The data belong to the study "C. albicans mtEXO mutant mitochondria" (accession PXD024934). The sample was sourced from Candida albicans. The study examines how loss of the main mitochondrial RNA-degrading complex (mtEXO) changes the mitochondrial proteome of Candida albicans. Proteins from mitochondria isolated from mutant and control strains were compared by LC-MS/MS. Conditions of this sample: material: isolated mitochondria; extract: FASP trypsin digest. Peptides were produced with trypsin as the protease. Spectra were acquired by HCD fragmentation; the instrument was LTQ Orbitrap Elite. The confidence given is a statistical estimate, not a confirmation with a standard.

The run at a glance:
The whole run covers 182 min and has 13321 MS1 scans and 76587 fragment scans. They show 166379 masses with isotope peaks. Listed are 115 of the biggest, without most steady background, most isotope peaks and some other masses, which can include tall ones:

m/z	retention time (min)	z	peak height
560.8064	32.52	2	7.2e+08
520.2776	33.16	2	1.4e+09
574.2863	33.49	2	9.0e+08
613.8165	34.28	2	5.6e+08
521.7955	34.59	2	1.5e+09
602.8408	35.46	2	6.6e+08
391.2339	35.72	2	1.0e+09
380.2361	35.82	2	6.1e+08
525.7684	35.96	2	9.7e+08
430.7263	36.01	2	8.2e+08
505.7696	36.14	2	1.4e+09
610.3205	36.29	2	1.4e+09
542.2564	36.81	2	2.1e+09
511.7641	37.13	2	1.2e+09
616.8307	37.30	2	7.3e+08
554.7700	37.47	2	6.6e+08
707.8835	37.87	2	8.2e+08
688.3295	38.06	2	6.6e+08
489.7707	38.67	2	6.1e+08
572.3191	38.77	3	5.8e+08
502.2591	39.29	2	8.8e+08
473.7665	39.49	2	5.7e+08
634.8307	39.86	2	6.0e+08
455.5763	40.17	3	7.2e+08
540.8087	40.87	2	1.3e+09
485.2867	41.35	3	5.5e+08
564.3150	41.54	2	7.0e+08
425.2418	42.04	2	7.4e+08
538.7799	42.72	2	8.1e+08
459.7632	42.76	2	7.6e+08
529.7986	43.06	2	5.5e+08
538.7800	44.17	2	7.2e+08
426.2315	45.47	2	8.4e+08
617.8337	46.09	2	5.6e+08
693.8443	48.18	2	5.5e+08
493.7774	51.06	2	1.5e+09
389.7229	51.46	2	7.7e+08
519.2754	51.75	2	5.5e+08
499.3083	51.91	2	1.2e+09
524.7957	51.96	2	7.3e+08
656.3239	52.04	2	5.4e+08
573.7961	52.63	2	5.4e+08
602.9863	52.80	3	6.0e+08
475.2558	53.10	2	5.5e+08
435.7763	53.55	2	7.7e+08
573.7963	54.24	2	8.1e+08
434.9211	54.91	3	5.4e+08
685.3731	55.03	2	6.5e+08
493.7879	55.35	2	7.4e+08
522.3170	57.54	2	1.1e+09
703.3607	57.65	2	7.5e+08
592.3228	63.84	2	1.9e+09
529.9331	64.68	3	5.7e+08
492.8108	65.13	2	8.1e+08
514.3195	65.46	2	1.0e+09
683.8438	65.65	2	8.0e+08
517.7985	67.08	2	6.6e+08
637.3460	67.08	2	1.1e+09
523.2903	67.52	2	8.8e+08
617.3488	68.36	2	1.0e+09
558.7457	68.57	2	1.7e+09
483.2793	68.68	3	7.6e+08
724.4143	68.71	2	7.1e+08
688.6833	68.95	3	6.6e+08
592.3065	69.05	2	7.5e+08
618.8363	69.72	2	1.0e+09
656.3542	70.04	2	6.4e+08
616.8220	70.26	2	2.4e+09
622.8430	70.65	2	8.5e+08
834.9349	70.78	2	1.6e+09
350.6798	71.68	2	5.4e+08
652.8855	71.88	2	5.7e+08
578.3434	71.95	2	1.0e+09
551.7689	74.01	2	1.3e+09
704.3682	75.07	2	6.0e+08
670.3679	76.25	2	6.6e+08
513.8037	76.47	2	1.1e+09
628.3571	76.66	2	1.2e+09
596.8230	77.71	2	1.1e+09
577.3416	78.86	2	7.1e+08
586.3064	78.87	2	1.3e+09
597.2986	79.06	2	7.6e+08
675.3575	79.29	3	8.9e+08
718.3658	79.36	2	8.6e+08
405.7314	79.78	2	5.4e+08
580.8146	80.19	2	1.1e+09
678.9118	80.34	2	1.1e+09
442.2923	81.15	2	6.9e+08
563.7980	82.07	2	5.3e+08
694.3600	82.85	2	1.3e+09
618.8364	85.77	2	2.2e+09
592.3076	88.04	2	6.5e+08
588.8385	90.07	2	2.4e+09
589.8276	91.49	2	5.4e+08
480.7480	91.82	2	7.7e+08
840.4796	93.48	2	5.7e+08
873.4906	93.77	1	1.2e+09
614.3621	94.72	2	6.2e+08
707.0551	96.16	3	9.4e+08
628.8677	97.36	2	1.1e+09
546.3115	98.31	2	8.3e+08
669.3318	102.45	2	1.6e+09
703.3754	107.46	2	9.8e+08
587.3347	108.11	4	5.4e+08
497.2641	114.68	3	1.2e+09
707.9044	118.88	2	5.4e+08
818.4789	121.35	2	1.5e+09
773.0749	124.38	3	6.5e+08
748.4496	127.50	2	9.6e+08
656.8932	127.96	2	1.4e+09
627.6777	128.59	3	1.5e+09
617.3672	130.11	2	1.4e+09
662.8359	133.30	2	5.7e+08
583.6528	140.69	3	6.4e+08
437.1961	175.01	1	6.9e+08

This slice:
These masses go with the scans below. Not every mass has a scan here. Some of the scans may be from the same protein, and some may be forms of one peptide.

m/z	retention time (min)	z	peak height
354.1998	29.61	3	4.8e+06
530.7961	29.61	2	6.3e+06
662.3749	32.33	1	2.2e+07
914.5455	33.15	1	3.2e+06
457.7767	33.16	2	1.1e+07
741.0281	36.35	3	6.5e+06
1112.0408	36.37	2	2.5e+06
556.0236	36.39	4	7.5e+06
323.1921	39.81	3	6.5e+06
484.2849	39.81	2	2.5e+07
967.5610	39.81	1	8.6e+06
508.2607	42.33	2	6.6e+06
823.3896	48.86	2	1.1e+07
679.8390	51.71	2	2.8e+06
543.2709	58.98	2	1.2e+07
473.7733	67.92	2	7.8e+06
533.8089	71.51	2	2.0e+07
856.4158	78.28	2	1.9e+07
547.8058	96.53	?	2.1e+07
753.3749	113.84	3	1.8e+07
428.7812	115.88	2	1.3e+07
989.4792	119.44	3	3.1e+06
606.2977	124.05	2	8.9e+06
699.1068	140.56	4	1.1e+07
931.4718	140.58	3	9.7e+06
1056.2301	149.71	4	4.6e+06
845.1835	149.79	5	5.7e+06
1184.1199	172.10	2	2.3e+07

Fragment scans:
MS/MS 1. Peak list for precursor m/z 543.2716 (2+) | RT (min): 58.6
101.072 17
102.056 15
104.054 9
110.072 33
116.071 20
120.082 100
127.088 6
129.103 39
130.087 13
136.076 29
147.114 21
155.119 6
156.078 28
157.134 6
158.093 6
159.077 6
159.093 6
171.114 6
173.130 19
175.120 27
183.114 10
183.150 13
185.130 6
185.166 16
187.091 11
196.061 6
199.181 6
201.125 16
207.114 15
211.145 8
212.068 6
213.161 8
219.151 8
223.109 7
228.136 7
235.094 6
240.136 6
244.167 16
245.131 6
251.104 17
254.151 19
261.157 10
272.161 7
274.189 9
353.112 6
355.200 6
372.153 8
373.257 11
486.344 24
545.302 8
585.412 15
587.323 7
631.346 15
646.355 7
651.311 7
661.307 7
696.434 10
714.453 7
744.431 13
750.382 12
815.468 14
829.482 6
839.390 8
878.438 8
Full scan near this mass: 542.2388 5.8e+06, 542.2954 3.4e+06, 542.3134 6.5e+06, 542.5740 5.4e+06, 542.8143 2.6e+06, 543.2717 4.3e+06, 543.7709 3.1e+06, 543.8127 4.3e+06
Likeliest peptide: FSSIENFNK
Match confidence: good
Source protein: Uncharacterized protein (CAALFM_C102490CA, Q5AIB5)
Matched peaks: 102.056 [immonium E] | 120.082 [immonium F] | 129.103 [y1-H2O] | 130.087 [y1-NH3] | 147.114 [y1] | 207.114 [a2] | 261.157 [y2] | 651.311 [y5]

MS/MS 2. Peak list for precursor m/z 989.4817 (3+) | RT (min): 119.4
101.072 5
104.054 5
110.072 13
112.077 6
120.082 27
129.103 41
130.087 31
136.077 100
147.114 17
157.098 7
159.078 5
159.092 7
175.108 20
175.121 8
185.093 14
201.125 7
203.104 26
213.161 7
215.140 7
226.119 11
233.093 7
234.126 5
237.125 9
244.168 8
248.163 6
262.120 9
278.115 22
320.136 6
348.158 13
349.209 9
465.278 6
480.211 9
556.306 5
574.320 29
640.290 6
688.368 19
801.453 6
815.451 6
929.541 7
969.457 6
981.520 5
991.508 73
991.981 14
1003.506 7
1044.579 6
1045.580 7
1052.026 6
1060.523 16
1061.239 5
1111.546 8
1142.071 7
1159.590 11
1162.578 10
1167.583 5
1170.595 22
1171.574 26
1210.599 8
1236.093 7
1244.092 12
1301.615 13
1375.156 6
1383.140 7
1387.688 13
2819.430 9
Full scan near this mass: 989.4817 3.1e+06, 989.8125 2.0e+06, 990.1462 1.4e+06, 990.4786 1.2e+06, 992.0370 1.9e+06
Likeliest peptide: TTYNFGYNFDDLKDLDDKINPQTTK
Match confidence: firm
Source protein: Uncharacterized protein (CAALFM_C102490CA, Q5AIB5)
Matched peaks: 101.072 [immonium Q] | 120.082 [immonium F] | 129.103 [y1-H2O] | 130.087 [y1-NH3] | 136.077 [immonium Y] | 147.114 [y1] | 175.108 [y3++] | 185.093 [b2-H2O] | 203.104 [b2] | 226.119 [int(PQ)] | 234.126 [int(NF-CO)] | 248.163 [y2] | 262.120 [int(NF)] | 278.115 [int(YN)] | 348.158 [b3-H2O] | 349.209 [y3] | 465.278 [y8++] | 480.211 [b4] | 556.306 [y5-H2O] | 574.320 [y5] | 688.368 [y6] | 801.453 [y7] | 929.541 [y8] | 1003.506 [y17++] | 1044.579 [y9] | 1045.580 [y9 isotope] | 1052.026 [y18-NH3++] | 1060.523 [y18++] | 1142.071 [y19++] | 1159.590 [y10] | 1170.595 [y20++] | 1244.092 [y21++] | 1387.688 [y12]

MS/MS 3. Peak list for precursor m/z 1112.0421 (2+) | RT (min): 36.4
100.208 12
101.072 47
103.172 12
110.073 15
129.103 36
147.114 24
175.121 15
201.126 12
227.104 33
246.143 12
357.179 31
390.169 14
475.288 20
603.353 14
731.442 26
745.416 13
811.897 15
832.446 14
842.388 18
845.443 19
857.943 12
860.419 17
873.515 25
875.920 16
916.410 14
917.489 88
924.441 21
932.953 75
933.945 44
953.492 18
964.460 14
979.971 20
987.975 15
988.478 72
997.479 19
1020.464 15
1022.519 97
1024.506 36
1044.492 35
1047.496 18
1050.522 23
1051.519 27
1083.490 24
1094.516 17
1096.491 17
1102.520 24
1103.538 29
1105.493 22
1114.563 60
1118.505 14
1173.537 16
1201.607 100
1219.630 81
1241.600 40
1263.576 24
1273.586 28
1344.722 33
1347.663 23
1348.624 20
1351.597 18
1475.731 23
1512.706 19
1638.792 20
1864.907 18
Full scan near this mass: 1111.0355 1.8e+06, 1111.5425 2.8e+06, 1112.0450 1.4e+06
Likeliest peptide: LDQPEYKEDEQDKQNTLK selected as M+2
Match confidence: firm
Source protein: Galactose-1-phosphate uridylyltransferase (GAL7, A0A1D8PCM2)
Matched peaks: 101.072 [immonium Q] | 129.103 [y1-H2O] | 147.114 [y1] | 201.126 [a2] | 357.179 [b3] | 390.169 [int(PEY)] | 475.288 [y4] | 603.353 [y5] | 731.442 [y6] | 875.920 [y14-NH3++] | 924.441 [y15-NH3++] | 932.953 [y15++] | 987.975 [y16-H2O++] | 988.478 [y16-NH3++] | 1102.520 [precursor-NH3++] | 1118.505 [b9] | 1347.663 [y11] | 1475.731 [y12] | 1638.792 [y13] | 1864.907 [y15]

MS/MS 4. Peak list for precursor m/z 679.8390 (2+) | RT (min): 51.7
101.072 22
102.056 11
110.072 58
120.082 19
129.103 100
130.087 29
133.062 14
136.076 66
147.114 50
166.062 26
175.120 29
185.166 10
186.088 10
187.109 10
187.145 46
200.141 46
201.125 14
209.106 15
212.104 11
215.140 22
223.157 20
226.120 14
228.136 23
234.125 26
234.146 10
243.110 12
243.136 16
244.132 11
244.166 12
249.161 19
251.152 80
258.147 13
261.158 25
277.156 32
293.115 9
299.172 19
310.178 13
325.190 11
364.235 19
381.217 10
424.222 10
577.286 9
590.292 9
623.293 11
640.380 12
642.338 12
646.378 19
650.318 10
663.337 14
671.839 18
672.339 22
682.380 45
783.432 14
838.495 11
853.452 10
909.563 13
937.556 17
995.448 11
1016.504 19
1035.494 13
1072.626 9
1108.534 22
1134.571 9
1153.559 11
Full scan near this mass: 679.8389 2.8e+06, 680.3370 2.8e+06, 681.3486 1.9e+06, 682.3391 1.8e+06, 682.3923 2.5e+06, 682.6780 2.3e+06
Likeliest peptide: LHLEFESNQNK
Match confidence: good
Source protein: Uncharacterized protein (CAALFM_C102490CA, Q5AIB5)
Matched peaks: 101.072 [immonium Q] | 102.056 [immonium E] | 110.072 [immonium H] | 120.082 [immonium F] | 129.103 [y1-H2O] | 130.087 [y1-NH3] | 147.114 [y1] | 223.157 [a2] | 244.132 [y2-NH3] | 251.152 [b2] | 261.158 [y2] | 364.235 [b3] | 590.292 [y5] | 995.448 [y8] | 1108.534 [y9]

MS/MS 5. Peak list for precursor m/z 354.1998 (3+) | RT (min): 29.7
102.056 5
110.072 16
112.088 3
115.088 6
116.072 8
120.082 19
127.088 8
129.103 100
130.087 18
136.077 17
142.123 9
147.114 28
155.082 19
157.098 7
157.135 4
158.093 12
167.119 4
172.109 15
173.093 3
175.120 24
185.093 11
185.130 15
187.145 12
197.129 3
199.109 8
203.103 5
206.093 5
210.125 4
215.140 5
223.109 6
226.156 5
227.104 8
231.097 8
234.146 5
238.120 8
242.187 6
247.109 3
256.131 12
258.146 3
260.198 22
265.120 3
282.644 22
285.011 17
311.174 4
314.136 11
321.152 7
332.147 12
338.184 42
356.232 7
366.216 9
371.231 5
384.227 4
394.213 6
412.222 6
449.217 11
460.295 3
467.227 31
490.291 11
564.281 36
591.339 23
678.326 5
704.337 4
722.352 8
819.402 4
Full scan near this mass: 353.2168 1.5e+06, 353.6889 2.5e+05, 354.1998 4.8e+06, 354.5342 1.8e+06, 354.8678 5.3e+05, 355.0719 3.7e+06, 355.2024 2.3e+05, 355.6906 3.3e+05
Likeliest peptide: LKPGTPEYR
Match confidence: firm
Source protein: Uncharacterized protein (CAALFM_C102490CA, Q5AIB5)
Matched peaks: 102.056 [immonium E] | 112.088 [immonium R-NH3] | 136.077 [immonium Y] | 158.093 [y1-NH3] | 175.120 [y1] | 238.120 [int(PGT-H2O)] | 242.187 [b2] | 256.131 [int(PGT)] | 282.644 [y4++] | 338.184 [y2] | 384.227 [int(KPGT)] | 449.217 [y3-H2O] | 467.227 [y3] | 564.281 [y4] | 704.337 [y6-H2O] | 722.352 [y6] | 819.402 [y7]

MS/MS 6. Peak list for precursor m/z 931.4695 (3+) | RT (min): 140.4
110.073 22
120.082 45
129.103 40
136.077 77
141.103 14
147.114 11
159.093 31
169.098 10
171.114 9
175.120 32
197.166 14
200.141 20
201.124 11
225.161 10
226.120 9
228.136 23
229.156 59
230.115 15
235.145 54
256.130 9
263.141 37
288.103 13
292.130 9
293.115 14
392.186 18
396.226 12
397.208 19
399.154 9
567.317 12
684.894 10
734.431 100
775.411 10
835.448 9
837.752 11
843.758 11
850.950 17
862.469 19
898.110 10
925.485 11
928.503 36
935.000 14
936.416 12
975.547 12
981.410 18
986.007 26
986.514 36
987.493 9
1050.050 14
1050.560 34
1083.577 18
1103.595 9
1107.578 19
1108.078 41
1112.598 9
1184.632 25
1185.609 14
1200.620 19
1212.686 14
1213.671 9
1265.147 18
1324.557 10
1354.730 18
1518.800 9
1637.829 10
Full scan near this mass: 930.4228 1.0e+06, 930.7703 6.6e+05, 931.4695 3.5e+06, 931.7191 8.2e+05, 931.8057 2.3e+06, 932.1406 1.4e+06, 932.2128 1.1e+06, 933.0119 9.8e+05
Likeliest peptide: VYEWDKDWSDVRPINLPFNIER selected as M+1
Match confidence: firm
Source protein: Uncharacterized protein (CAALFM_C102490CA, Q5AIB5)
Matched peaks: 120.082 [immonium F] | 136.077 [immonium Y] | 159.093 [immonium W] | 175.120 [y1] | 200.141 [int(IN-CO)] | 228.136 [int(IN)] | 235.145 [a2] | 263.141 [b2] | 293.115 [int(YE)] | 392.186 [b3] | 684.894 [y11++] | 734.431 [y12++] | 775.411 [y6] | 835.448 [y14++] | 843.758 [y20+++] | 898.110 [y21+++] | 928.503 [y15++] | 936.416 [b7] | 986.007 [y16++] | 986.514 [y16++ isotope] | 1050.050 [y17++] | 1050.560 [y17++ isotope] | 1107.578 [y18++] | 1108.078 [y18++ isotope] | 1200.620 [y19++] | 1212.686 [y10] | 1265.147 [y20++] | 1324.557 [b10]

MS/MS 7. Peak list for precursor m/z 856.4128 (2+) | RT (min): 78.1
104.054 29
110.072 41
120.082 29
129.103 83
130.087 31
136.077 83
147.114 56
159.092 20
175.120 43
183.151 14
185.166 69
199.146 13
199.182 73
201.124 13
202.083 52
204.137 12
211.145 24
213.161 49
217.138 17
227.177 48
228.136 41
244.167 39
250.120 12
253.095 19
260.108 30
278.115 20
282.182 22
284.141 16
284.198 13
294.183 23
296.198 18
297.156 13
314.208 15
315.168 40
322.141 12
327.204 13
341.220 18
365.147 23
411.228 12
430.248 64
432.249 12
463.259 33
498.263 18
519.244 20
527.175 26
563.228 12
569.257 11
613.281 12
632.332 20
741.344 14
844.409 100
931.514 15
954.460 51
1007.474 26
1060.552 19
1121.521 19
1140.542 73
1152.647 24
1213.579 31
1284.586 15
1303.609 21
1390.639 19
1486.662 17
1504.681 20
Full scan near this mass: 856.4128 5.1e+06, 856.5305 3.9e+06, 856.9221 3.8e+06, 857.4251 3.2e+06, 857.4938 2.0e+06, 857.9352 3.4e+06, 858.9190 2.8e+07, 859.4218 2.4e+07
Likeliest peptide: LLSNYNYPDLNEEK
Match confidence: firm
Source protein: Uncharacterized protein (CAALFM_C102490CA, Q5AIB5)
Matched peaks: 129.103 [y1-H2O] | 130.087 [y1-NH3] | 136.077 [immonium Y] | 147.114 [y1] | 199.182 [a2] | 227.177 [b2] | 296.198 [b3-H2O] | 297.156 [int(LSN-H2O)] | 314.208 [b3] | 315.168 [int(LSN)] | 365.147 [int(SNY)] | 411.228 [b4-NH3] | 519.244 [y4] | 569.257 [int(PDLNE)] | 632.332 [y5] | 844.409 [y7] | 1007.474 [y8] | 1121.521 [y9] | 1284.586 [y10]

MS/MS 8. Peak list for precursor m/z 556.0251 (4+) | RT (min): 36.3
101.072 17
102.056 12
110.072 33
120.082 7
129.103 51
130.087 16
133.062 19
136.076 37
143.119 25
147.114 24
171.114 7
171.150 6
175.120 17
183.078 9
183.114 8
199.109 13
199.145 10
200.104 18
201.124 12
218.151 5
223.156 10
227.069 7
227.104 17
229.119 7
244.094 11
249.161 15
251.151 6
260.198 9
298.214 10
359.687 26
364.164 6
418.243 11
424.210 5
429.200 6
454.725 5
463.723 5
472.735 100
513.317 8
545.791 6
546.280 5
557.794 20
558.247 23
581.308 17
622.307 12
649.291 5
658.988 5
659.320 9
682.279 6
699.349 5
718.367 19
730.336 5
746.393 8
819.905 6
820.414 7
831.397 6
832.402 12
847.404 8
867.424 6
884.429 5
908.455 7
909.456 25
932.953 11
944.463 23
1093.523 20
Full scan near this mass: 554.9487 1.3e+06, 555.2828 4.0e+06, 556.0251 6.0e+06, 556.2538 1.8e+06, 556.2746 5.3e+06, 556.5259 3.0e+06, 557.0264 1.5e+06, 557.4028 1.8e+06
Likeliest peptide: LDQPEYKEDEQDKQNTLK
Match confidence: good
Source protein: Galactose-1-phosphate uridylyltransferase (GAL7, A0A1D8PCM2)
Matched peaks: 101.072 [immonium Q] | 102.056 [immonium E] | 129.103 [y1-H2O] | 130.087 [y1-NH3] | 136.076 [immonium Y] | 147.114 [y1] | 201.124 [a2] | 229.119 [b2] | 260.198 [y2] | 622.307 [y15+++] | 819.905 [y13++] | 884.429 [y14++] | 932.953 [y15++]

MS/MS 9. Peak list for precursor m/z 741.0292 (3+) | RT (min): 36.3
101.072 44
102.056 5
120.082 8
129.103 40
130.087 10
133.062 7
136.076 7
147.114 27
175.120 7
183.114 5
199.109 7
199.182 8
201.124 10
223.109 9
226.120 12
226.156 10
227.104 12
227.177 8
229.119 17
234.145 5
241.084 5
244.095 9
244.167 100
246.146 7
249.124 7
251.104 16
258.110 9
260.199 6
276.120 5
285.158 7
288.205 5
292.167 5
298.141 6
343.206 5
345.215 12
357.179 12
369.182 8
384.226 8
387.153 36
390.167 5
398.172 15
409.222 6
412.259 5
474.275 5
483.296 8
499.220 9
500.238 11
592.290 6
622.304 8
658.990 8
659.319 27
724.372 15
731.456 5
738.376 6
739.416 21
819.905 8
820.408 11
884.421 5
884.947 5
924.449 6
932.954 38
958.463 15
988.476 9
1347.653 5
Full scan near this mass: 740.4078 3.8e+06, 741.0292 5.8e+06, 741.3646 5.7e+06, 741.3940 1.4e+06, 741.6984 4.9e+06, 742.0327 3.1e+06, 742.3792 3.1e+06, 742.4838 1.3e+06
The same neutral mass as scan 8, at another charge and at about the same time. The peaks in common include that scan's b2, y1, y2, y13++, y14++, y15++ and y15+++.
Likeliest peptide: LDQPEYKEDEQDKQNTLK
Match confidence: good
Source protein: Galactose-1-phosphate uridylyltransferase (GAL7, A0A1D8PCM2)
Matched peaks: 101.072 [immonium Q] | 102.056 [immonium E] | 129.103 [y1-H2O] | 130.087 [y1-NH3] | 136.076 [immonium Y] | 147.114 [y1] | 201.124 [a2] | 229.119 [b2] | 260.199 [y2] | 357.179 [b3] | 390.167 [int(PEY)] | 622.304 [y15+++] | 738.376 [y12++] | 819.905 [y13++] | 820.408 [y13++ isotope] | 884.421 [y14++] | 924.449 [y15-NH3++] | 932.954 [y15++] | 988.476 [y16-NH3++] | 1347.653 [y11]

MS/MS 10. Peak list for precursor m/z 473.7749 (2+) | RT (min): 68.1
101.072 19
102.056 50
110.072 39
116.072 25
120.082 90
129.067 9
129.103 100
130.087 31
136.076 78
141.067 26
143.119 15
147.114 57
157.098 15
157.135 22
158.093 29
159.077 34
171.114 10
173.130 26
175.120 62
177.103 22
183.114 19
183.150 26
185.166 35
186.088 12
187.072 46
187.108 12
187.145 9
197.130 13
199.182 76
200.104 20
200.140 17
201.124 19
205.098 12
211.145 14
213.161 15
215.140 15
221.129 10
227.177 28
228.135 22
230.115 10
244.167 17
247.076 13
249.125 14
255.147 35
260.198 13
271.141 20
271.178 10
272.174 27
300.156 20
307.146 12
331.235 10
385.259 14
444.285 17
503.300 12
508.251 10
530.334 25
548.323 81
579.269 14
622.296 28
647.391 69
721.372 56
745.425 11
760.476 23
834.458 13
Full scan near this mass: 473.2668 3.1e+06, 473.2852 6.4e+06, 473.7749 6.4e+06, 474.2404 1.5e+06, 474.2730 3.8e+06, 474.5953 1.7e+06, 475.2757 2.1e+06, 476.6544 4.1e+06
Likeliest peptide: GEIVYIPR
Match confidence: firm
Source protein: Uncharacterized protein (CAALFM_C102490CA, Q5AIB5)
Matched peaks: 102.056 [immonium E] | 136.076 [immonium Y] | 158.093 [y1-NH3] | 159.077 [a2] | 175.120 [y1] | 187.072 [b2] | 255.147 [y2-NH3] | 272.174 [y2] | 300.156 [b3] | 385.259 [y3] | 548.323 [y4] | 647.391 [y5] | 760.476 [y6]

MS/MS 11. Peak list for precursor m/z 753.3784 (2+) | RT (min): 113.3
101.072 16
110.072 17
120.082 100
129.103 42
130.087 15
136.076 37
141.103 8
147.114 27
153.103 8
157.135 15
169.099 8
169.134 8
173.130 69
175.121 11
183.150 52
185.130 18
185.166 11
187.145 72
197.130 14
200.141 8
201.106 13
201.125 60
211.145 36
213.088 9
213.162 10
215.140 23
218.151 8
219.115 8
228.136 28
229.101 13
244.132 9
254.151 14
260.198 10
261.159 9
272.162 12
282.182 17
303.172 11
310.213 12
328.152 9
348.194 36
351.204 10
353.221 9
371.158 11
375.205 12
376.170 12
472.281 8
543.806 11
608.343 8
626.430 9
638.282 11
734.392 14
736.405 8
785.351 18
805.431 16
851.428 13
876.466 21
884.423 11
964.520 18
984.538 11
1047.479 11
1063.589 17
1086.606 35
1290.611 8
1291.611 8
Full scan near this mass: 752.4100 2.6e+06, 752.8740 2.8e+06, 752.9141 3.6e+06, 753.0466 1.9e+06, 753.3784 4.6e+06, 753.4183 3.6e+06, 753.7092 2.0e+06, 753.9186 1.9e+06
Likeliest peptide: TISGVYVFGDDFGK selected as M+1
Match confidence: good
Source protein: Uncharacterized protein (CAALFM_C102490CA, Q5AIB5)
Matched peaks: 120.082 [immonium F] | 129.103 [y1-H2O] | 130.087 [y1-NH3] | 136.076 [immonium Y] | 147.114 [y1] | 187.145 [a2] | 197.130 [b2-H2O] | 215.140 [b2] | 244.132 [int(SGV)] | 351.204 [y3] | 638.282 [y6] | 785.351 [y7] | 884.423 [y8] | 1047.479 [y9] | 1290.611 [y12] | 1291.611 [y12 isotope]

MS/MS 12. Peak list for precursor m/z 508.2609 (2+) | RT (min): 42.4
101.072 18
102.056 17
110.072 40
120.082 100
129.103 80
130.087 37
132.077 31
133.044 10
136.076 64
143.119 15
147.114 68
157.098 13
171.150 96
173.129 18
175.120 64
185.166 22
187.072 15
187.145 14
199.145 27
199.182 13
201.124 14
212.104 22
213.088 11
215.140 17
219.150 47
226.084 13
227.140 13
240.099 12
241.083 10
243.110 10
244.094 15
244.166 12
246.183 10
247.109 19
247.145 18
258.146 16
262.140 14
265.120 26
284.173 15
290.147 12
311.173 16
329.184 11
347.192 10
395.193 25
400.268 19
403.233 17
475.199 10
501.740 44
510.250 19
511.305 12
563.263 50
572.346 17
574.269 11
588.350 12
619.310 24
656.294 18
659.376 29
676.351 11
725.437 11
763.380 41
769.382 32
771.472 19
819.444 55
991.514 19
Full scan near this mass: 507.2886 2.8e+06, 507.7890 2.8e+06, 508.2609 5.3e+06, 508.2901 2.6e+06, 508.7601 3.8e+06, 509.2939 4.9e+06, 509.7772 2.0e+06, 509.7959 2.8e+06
Likeliest peptide: FVLC[Carbamidomethyl]SPHR
Match confidence: fair
Source protein: Galactose-1-phosphate uridylyltransferase (GAL7, A0A1D8PCM2), if the peptide is right
Matched peaks: 110.072 [immonium H] | 120.082 [immonium F] | 133.044 [immonium C(cam)] | 175.120 [y1] | 219.150 [a2] | 247.145 [b2] | 656.294 [y5] | 769.382 [y6]

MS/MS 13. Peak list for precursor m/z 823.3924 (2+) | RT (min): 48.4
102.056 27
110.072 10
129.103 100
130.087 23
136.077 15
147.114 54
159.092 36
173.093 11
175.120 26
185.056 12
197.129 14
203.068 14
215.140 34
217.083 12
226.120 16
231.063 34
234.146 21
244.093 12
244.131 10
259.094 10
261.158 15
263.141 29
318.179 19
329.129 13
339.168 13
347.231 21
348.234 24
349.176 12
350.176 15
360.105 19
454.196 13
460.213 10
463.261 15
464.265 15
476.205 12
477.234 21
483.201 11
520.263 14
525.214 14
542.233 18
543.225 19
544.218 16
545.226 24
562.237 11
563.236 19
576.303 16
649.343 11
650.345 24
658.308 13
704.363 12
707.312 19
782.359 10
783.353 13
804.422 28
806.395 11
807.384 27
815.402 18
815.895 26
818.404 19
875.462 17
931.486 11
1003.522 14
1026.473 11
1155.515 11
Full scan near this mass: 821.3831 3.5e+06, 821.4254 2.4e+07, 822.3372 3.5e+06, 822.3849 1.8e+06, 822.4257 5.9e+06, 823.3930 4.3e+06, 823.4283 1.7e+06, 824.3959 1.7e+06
Likeliest peptide: ELNDENLNQVQDSK
Match confidence: firm
Source protein: Uncharacterized protein (CAALFM_C102490CA, Q5AIB5)
Matched peaks: 102.056 [a1] | 129.103 [y1-H2O] | 130.087 [y1-NH3] | 147.114 [y1] | 215.140 [a2] | 234.146 [y2] | 339.168 [b3-H2O] | 349.176 [y3] | 454.196 [b4-H2O] | 477.234 [y4] | 576.303 [y5] | 704.363 [y6] | 818.404 [y7] | 931.486 [y8]

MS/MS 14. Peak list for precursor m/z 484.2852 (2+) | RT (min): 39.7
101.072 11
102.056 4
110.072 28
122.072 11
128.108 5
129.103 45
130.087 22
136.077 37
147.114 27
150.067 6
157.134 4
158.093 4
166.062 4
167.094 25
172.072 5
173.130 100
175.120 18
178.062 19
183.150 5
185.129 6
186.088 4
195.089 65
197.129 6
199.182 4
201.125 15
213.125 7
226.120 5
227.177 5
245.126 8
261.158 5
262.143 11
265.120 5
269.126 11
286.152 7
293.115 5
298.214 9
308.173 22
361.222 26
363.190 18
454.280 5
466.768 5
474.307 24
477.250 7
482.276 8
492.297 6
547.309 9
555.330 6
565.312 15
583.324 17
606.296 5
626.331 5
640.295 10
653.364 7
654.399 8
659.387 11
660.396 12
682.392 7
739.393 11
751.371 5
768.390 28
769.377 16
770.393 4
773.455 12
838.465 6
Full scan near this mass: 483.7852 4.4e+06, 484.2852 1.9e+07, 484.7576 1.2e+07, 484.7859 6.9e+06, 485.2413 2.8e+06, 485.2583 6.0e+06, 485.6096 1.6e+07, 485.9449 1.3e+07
Likeliest peptide: GHLIAITDK
Match confidence: firm
Source protein: Uncharacterized protein (CAALFM_C102490CA, Q5AIB5)
Matched peaks: 110.072 [immonium H] | 129.103 [y1-H2O] | 130.087 [y1-NH3] | 147.114 [y1] | 167.094 [a2] | 195.089 [b2] | 262.143 [y2] | 298.214 [int(LIA)] | 308.173 [b3] | 363.190 [y3] | 492.297 [b5] | 547.309 [y5] | 660.396 [y6]

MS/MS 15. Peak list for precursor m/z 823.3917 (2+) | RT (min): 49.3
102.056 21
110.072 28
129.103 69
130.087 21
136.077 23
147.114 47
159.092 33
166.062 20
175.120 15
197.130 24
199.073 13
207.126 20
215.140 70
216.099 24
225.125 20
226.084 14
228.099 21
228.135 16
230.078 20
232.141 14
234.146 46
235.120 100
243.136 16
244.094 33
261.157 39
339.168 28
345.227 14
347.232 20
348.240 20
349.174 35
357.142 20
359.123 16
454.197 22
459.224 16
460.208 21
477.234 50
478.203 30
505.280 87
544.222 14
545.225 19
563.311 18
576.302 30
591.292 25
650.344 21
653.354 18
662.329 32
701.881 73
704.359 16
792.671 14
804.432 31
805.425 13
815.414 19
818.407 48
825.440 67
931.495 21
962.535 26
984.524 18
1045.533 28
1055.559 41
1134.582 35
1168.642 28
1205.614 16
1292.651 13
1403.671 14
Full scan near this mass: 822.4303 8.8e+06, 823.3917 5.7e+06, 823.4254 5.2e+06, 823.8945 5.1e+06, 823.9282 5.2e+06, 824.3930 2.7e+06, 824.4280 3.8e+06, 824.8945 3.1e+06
The same precursor as scan 13. Shared peaks include scan 13's y1, y2, y3, y4, y5, y6, y7 and y8.
Likeliest peptide: ELNDENLNQVQDSK
Match confidence: firm
Source protein: Uncharacterized protein (CAALFM_C102490CA, Q5AIB5)
Matched peaks: 102.056 [a1] | 129.103 [y1-H2O] | 130.087 [y1-NH3] | 147.114 [y1] | 215.140 [a2] | 225.125 [b2-H2O] | 234.146 [y2] | 243.136 [b2] | 339.168 [b3-H2O] | 349.174 [y3] | 359.123 [int(NDE)] | 454.197 [b4-H2O] | 459.224 [y4-H2O] | 460.208 [y4-NH3] | 477.234 [y4] | 576.302 [y5] | 704.359 [y6] | 818.407 [y7] | 931.495 [y8] | 1045.533 [y9]
Likely also present: NEPHLATSYKPFNK (2+), giving 244.094 [b2] | 261.157 [y2] | 505.280 [y4] | 591.292 [b5] | 662.329 [b6] | 984.524 [y8] | 1055.559 [y9] | 1168.642 [y10]

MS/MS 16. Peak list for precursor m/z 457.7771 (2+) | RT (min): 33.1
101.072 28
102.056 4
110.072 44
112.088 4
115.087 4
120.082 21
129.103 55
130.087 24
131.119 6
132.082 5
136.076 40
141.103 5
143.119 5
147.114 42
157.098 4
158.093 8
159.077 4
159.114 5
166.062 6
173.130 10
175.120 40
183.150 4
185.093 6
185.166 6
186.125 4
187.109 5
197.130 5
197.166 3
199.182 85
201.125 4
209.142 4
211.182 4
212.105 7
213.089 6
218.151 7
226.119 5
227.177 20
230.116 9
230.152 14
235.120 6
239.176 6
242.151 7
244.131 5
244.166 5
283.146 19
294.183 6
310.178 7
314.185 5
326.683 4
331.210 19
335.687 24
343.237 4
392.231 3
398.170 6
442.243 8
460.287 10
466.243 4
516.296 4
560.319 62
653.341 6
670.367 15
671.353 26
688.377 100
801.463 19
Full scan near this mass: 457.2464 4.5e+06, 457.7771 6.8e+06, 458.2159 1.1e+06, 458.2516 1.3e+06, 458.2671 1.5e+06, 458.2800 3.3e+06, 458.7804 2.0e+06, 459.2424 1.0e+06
Likeliest peptide: LLQTQGVR
Match confidence: firm
Source protein: Galactose-1-phosphate uridylyltransferase (GAL7, A0A1D8PCM2)
Matched peaks: 101.072 [immonium Q] | 112.088 [immonium R-NH3] | 129.103 [int(GV-CO)] | 157.098 [int(GV)] | 158.093 [y1-NH3] | 175.120 [y1] | 199.182 [a2] | 212.105 [int(QT-H2O)] | 227.177 [b2] | 230.116 [int(QT)] | 242.151 [int(LQ)] | 314.185 [y3-NH3] | 331.210 [y3] | 335.687 [y6-H2O++] | 392.231 [y7-H2O++] | 442.243 [y4-NH3] | 560.319 [y5] | 670.367 [y6-H2O] | 671.353 [y6-NH3] | 688.377 [y6] | 801.463 [y7]

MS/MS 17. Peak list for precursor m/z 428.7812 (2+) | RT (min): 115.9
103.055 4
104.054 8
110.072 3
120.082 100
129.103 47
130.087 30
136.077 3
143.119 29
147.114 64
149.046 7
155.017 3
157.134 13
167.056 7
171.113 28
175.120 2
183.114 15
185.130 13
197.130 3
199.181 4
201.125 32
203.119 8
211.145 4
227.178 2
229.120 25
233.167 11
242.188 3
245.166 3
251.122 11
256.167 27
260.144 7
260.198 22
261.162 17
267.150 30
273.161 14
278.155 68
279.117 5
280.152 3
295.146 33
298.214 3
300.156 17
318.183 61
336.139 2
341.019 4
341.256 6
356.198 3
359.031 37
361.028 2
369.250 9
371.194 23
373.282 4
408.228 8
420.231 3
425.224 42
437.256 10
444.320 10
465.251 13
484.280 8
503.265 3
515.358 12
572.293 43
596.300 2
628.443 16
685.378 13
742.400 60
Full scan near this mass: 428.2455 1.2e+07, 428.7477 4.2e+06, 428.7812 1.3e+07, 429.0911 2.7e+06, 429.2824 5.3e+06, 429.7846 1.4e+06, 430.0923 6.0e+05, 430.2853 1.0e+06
Likeliest peptide: LDLAAILK
Match confidence: firm
Source protein: Galactose-1-phosphate uridylyltransferase (GAL7, A0A1D8PCM2)
Matched peaks: 129.103 [y1-H2O] | 130.087 [y1-NH3] | 147.114 [y1] | 201.125 [a2] | 229.120 [b2] | 242.188 [y2-H2O] | 260.198 [y2] | 373.282 [y3] | 444.320 [y4] | 484.280 [b5] | 515.358 [y5] | 628.443 [y6]
Likely also present: LGIFFMK (2+), giving 171.113 [b2] | 278.155 [y2] | 425.224 [y3] | 572.293 [y4] | 685.378 [y5] | 742.400 [y6]

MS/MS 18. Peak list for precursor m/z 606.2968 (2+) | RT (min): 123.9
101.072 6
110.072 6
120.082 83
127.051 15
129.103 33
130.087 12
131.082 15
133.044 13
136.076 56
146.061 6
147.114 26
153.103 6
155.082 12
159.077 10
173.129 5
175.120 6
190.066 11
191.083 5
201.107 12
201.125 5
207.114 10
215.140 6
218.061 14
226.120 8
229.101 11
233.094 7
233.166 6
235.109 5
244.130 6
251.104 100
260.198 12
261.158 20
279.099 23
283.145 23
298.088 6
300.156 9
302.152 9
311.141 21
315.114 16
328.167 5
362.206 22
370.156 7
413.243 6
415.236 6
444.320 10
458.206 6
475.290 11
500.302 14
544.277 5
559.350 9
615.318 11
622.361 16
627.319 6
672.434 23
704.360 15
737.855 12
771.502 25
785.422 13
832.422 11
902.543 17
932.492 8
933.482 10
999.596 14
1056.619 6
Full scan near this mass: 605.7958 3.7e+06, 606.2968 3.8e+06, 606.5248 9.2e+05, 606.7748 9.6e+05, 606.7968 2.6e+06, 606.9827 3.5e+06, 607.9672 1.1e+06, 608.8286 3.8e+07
Likeliest peptide: DYFYFLTNK selected as M+1
Match confidence: firm
Source protein: Uncharacterized protein (CAALFM_C102490CA, Q5AIB5)
Matched peaks: 120.082 [immonium F] | 129.103 [y1-H2O] | 130.087 [y1-NH3] | 136.076 [immonium Y] | 147.114 [y1] | 215.140 [int(LT)] | 244.130 [y2-NH3] | 251.104 [a2] | 261.158 [y2] | 279.099 [b2] | 283.145 [int(YF-CO)] | 311.141 [int(YF)] | 362.206 [y3] | 475.290 [y4] | 622.361 [y5] | 785.422 [y6] | 932.492 [y7]

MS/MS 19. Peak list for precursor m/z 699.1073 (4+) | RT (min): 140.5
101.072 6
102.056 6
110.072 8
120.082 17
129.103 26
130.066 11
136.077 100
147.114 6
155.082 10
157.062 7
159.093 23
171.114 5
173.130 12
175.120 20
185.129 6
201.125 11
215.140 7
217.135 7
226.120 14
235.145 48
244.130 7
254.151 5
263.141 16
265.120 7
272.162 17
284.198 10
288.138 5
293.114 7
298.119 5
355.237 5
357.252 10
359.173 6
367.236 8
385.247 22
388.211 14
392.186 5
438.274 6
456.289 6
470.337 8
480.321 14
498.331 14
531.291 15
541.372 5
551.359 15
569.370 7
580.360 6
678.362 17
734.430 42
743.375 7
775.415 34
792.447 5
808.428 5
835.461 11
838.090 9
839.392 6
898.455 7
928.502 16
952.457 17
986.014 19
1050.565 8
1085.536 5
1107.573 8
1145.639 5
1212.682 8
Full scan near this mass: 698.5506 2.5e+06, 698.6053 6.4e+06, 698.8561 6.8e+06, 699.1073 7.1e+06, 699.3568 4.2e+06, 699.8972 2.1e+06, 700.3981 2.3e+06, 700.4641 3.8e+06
Likeliest peptide: VYEWDKDWSDVRPINLPFNIER selected as M+2
Match confidence: firm
Source protein: Uncharacterized protein (CAALFM_C102490CA, Q5AIB5)
Matched peaks: 102.056 [immonium E] | 120.082 [immonium F] | 136.077 [immonium Y] | 159.093 [immonium W] | 175.120 [y1] | 235.145 [a2] | 244.130 [int(DK)] | 263.141 [b2] | 265.120 [int(YE-CO)] | 293.114 [int(YE)] | 359.173 [int(PFN)] | 388.211 [y6++] | 392.186 [b3] | 438.274 [int(PINL)] | 531.291 [y4] | 678.362 [y5] | 734.430 [y12++] | 775.415 [y6] | 835.461 [y14++] | 928.502 [y15++] | 952.457 [b15++] | 986.014 [y16++] | 1107.573 [y18++] | 1212.682 [y10]

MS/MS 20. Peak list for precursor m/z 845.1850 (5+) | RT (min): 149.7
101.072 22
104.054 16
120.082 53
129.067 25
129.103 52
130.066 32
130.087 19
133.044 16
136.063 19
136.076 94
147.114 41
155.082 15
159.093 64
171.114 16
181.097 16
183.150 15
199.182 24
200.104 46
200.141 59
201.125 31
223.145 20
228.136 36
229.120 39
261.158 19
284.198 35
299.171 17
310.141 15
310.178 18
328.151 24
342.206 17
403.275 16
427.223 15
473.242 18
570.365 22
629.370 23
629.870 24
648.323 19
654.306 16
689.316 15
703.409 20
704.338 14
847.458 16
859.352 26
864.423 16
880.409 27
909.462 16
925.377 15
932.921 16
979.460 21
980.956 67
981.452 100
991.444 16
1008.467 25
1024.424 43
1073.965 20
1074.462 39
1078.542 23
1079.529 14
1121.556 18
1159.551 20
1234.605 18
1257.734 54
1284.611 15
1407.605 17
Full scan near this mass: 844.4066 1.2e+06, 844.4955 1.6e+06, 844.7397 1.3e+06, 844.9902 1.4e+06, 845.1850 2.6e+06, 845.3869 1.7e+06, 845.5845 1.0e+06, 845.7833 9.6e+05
Likeliest peptide: GAAMGC[Carbamidomethyl]SNPHPHGQAWC[Carbamidomethyl]LDVIPTEVKDELDNMSEYYK selected as M+2
Match confidence: good
Alternative assignments: GAAMGC[Carbamidomethyl]SNPHPHGQAWC[Carbamidomethyl]LDVIPTEVKDELDN[Deamidated]MSEYYK selected as M+1 (speculative)
Either deamidation, or the instrument picked a heavier isotope.
Source protein: Galactose-1-phosphate uridylyltransferase (GAL7, A0A1D8PCM2)
Matched peaks for the leading candidate: 101.072 [a2] | 104.054 [immonium M] | 129.067 [b2] | 129.103 [y1-H2O] | 130.087 [y1-NH3] | 133.044 [immonium C(cam)] | 136.076 [immonium Y] | 147.114 [y1] | 159.093 [immonium W] | 200.104 [b3] | 310.141 [int(PTE-H2O)] | 310.178 [y2] | 328.151 [int(PTE)] | 427.223 [int(PTEV)] | 473.242 [y3] | 654.306 [y16+++] | 689.316 [y5] | 980.956 [y16++] | 981.452 [y16++ isotope] | 1024.424 [b19++] | 1073.965 [b20++] | 1074.462 [b20++ isotope]

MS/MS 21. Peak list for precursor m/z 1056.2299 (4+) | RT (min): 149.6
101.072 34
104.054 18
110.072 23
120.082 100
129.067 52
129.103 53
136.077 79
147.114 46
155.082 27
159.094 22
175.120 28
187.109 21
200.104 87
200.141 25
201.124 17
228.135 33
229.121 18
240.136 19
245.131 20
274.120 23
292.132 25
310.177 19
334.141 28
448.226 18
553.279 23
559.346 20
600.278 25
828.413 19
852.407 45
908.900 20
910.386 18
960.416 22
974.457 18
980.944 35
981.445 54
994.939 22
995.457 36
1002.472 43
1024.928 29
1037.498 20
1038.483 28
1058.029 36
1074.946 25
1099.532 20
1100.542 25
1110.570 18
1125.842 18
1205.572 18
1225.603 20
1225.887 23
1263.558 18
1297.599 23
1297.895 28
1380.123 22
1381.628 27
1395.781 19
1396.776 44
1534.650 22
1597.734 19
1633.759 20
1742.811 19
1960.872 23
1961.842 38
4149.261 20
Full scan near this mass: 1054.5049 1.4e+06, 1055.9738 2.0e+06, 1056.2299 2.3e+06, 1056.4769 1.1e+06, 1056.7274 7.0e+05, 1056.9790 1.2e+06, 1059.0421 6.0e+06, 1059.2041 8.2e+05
Likeliest peptide: GAAMGC[Carbamidomethyl]SNPHPHGQAWC[Carbamidomethyl]LDVIPTEVKDELDNMSEYYK selected as M+2
Match confidence: tentative
Alternative assignments: GAAMGC[Carbamidomethyl]SN[Deamidated]PHPHGQAWC[Carbamidomethyl]LDVIPTEVKDELDNMSEYYK selected as M+1 (speculative)
Either deamidation, or the instrument picked a heavier isotope.
Source protein: Galactose-1-phosphate uridylyltransferase (GAL7, A0A1D8PCM2), if the peptide is right
Matched peaks for the leading candidate: 101.072 [a2] | 104.054 [immonium M] | 110.072 [immonium H] | 129.067 [b2] | 129.103 [y1-H2O] | 136.077 [immonium Y] | 147.114 [y1] | 159.094 [immonium W] | 200.104 [b3] | 310.177 [y2] | 980.944 [y16++] | 981.445 [y16++ isotope] | 1037.498 [y17++] | 1534.650 [y12] | 1633.759 [y13] | 1960.872 [y16]

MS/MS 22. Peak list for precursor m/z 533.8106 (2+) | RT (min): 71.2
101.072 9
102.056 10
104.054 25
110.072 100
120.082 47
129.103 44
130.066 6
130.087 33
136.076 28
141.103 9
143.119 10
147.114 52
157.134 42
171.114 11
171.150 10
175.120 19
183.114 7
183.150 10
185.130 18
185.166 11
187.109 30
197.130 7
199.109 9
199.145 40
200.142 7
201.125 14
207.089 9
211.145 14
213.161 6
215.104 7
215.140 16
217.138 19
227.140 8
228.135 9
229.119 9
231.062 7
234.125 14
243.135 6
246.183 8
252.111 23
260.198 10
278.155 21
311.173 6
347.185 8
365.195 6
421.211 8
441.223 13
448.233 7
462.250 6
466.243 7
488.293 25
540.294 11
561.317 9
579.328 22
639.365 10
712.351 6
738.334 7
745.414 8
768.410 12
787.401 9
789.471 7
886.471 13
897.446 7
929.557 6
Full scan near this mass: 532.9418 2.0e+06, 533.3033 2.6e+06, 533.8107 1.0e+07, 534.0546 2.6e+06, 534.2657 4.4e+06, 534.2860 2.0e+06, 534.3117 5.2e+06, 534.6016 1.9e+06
Likeliest peptide: HNLTLPLMK
Match confidence: firm
Source protein: Galactose-1-phosphate uridylyltransferase (GAL7, A0A1D8PCM2)
Matched peaks: 104.054 [immonium M] | 110.072 [immonium H] | 129.103 [y1-H2O] | 130.087 [y1-NH3] | 147.114 [y1] | 252.111 [b2] | 278.155 [y2] | 347.185 [b3-H2O] | 365.195 [b3] | 448.233 [b4-H2O] | 466.243 [b4] | 488.293 [y4] | 561.317 [b5-H2O] | 579.328 [b5] | 789.471 [b7] | 929.557 [y8]

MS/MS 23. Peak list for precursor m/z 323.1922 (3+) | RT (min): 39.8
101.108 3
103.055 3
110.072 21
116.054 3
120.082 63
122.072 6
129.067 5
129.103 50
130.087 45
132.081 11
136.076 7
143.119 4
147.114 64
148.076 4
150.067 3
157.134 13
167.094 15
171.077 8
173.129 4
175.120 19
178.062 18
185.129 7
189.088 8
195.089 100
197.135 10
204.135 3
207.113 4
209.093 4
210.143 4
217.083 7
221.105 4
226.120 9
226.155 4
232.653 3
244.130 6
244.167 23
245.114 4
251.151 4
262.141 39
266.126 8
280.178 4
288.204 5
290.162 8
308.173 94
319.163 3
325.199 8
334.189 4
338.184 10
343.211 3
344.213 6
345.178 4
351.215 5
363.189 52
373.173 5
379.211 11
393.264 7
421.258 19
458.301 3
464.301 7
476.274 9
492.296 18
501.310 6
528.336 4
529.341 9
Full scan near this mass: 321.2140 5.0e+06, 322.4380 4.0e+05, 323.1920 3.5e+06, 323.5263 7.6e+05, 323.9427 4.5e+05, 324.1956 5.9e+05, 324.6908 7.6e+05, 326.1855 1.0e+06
The same neutral mass as scan 14, in a different charge state and at about the same time. Recurring here: scan 14's b2, b3, b5, y1, y2 and y3.
Likeliest peptide: GHLIAITDK
Match confidence: firm
Source protein: Uncharacterized protein (CAALFM_C102490CA, Q5AIB5)
Matched peaks: 101.108 [immonium K] | 110.072 [immonium H] | 129.103 [y1-H2O] | 130.087 [y1-NH3] | 147.114 [y1] | 157.134 [int(IA-CO)] | 167.094 [a2] | 185.129 [int(IA)] | 189.088 [int(TD-CO)] | 195.089 [b2] | 217.083 [int(TD)] | 244.130 [y2-H2O] | 245.114 [y2-NH3] | 251.151 [int(HL)] | 262.141 [y2] | 280.178 [a3] | 290.162 [b3-H2O] | 308.173 [b3] | 345.178 [y3-H2O] | 363.189 [y3] | 393.264 [a4] | 421.258 [b4] | 464.301 [a5] | 476.274 [y4] | 492.296 [b5]

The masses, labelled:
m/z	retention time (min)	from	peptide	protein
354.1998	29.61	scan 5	LKPGTPEYR	Uncharacterized protein (Q5AIB5)
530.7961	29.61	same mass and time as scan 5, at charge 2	LKPGTPEYR	Uncharacterized protein (Q5AIB5)
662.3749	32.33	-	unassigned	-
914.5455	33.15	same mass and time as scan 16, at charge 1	LLQTQGVR	GAL7
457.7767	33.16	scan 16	LLQTQGVR	GAL7
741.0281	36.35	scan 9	LDQPEYKEDEQDKQNTLK	GAL7
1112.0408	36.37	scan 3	LDQPEYKEDEQDKQNTLK selected as M+2	GAL7
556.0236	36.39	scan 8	LDQPEYKEDEQDKQNTLK	GAL7
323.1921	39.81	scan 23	GHLIAITDK	Uncharacterized protein (Q5AIB5)
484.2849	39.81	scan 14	GHLIAITDK	Uncharacterized protein (Q5AIB5)
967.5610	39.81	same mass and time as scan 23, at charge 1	GHLIAITDK	Uncharacterized protein (Q5AIB5)
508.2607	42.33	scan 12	FVLC[Carbamidomethyl]SPHR (uncertain)	GAL7, if the peptide is right
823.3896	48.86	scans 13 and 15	ELNDENLNQVQDSK	Uncharacterized protein (Q5AIB5)
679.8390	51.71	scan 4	LHLEFESNQNK	Uncharacterized protein (Q5AIB5)
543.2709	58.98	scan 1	FSSIENFNK	Uncharacterized protein (Q5AIB5)
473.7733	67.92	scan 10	GEIVYIPR	Uncharacterized protein (Q5AIB5)
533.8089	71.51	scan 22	HNLTLPLMK	GAL7
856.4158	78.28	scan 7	LLSNYNYPDLNEEK	Uncharacterized protein (Q5AIB5)
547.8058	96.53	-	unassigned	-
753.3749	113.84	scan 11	TISGVYVFGDDFGK selected as M+1	Uncharacterized protein (Q5AIB5)
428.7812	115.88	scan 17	LDLAAILK	GAL7
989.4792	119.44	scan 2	TTYNFGYNFDDLKDLDDKINPQTTK	Uncharacterized protein (Q5AIB5)
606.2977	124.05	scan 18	DYFYFLTNK selected as M+1	Uncharacterized protein (Q5AIB5)
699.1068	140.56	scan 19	VYEWDKDWSDVRPINLPFNIER selected as M+2	Uncharacterized protein (Q5AIB5)
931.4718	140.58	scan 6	VYEWDKDWSDVRPINLPFNIER selected as M+1	Uncharacterized protein (Q5AIB5)
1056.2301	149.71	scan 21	GAAMGC[Carbamidomethyl]SNPHPHGQAWC[Carbamidomethyl]LDVIPTEVKDELDNMSEYYK selected as M+2 (only a guess)	GAL7, if the peptide is right
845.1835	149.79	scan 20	GAAMGC[Carbamidomethyl]SNPHPHGQAWC[Carbamidomethyl]LDVIPTEVKDELDNMSEYYK selected as M+2	GAL7
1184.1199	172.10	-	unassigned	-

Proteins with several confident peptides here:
- Scans 1, 2, 4, 5, 6, 7, 10, 11, 13, 14, 15, 18, 19 and 23: 11 peptides of Uncharacterized protein (CAALFM_C102490CA, Q5AIB5). These scans cover residues 35-43, 46-70, 108-116, 122-132, 173-186, 208-235, 256-264, 267-288 and 294-310 of its 673 residues.
- Scans 3, 8, 9, 16, 17, 20 and 22: 5 peptides of Galactose-1-phosphate uridylyltransferase (GAL7, A0A1D8PCM2). These scans cover residues 103-120, 123-130, 142-150, 189-225 and 287-294 of its 386 residues. Scans 12 and 21 may belong here too.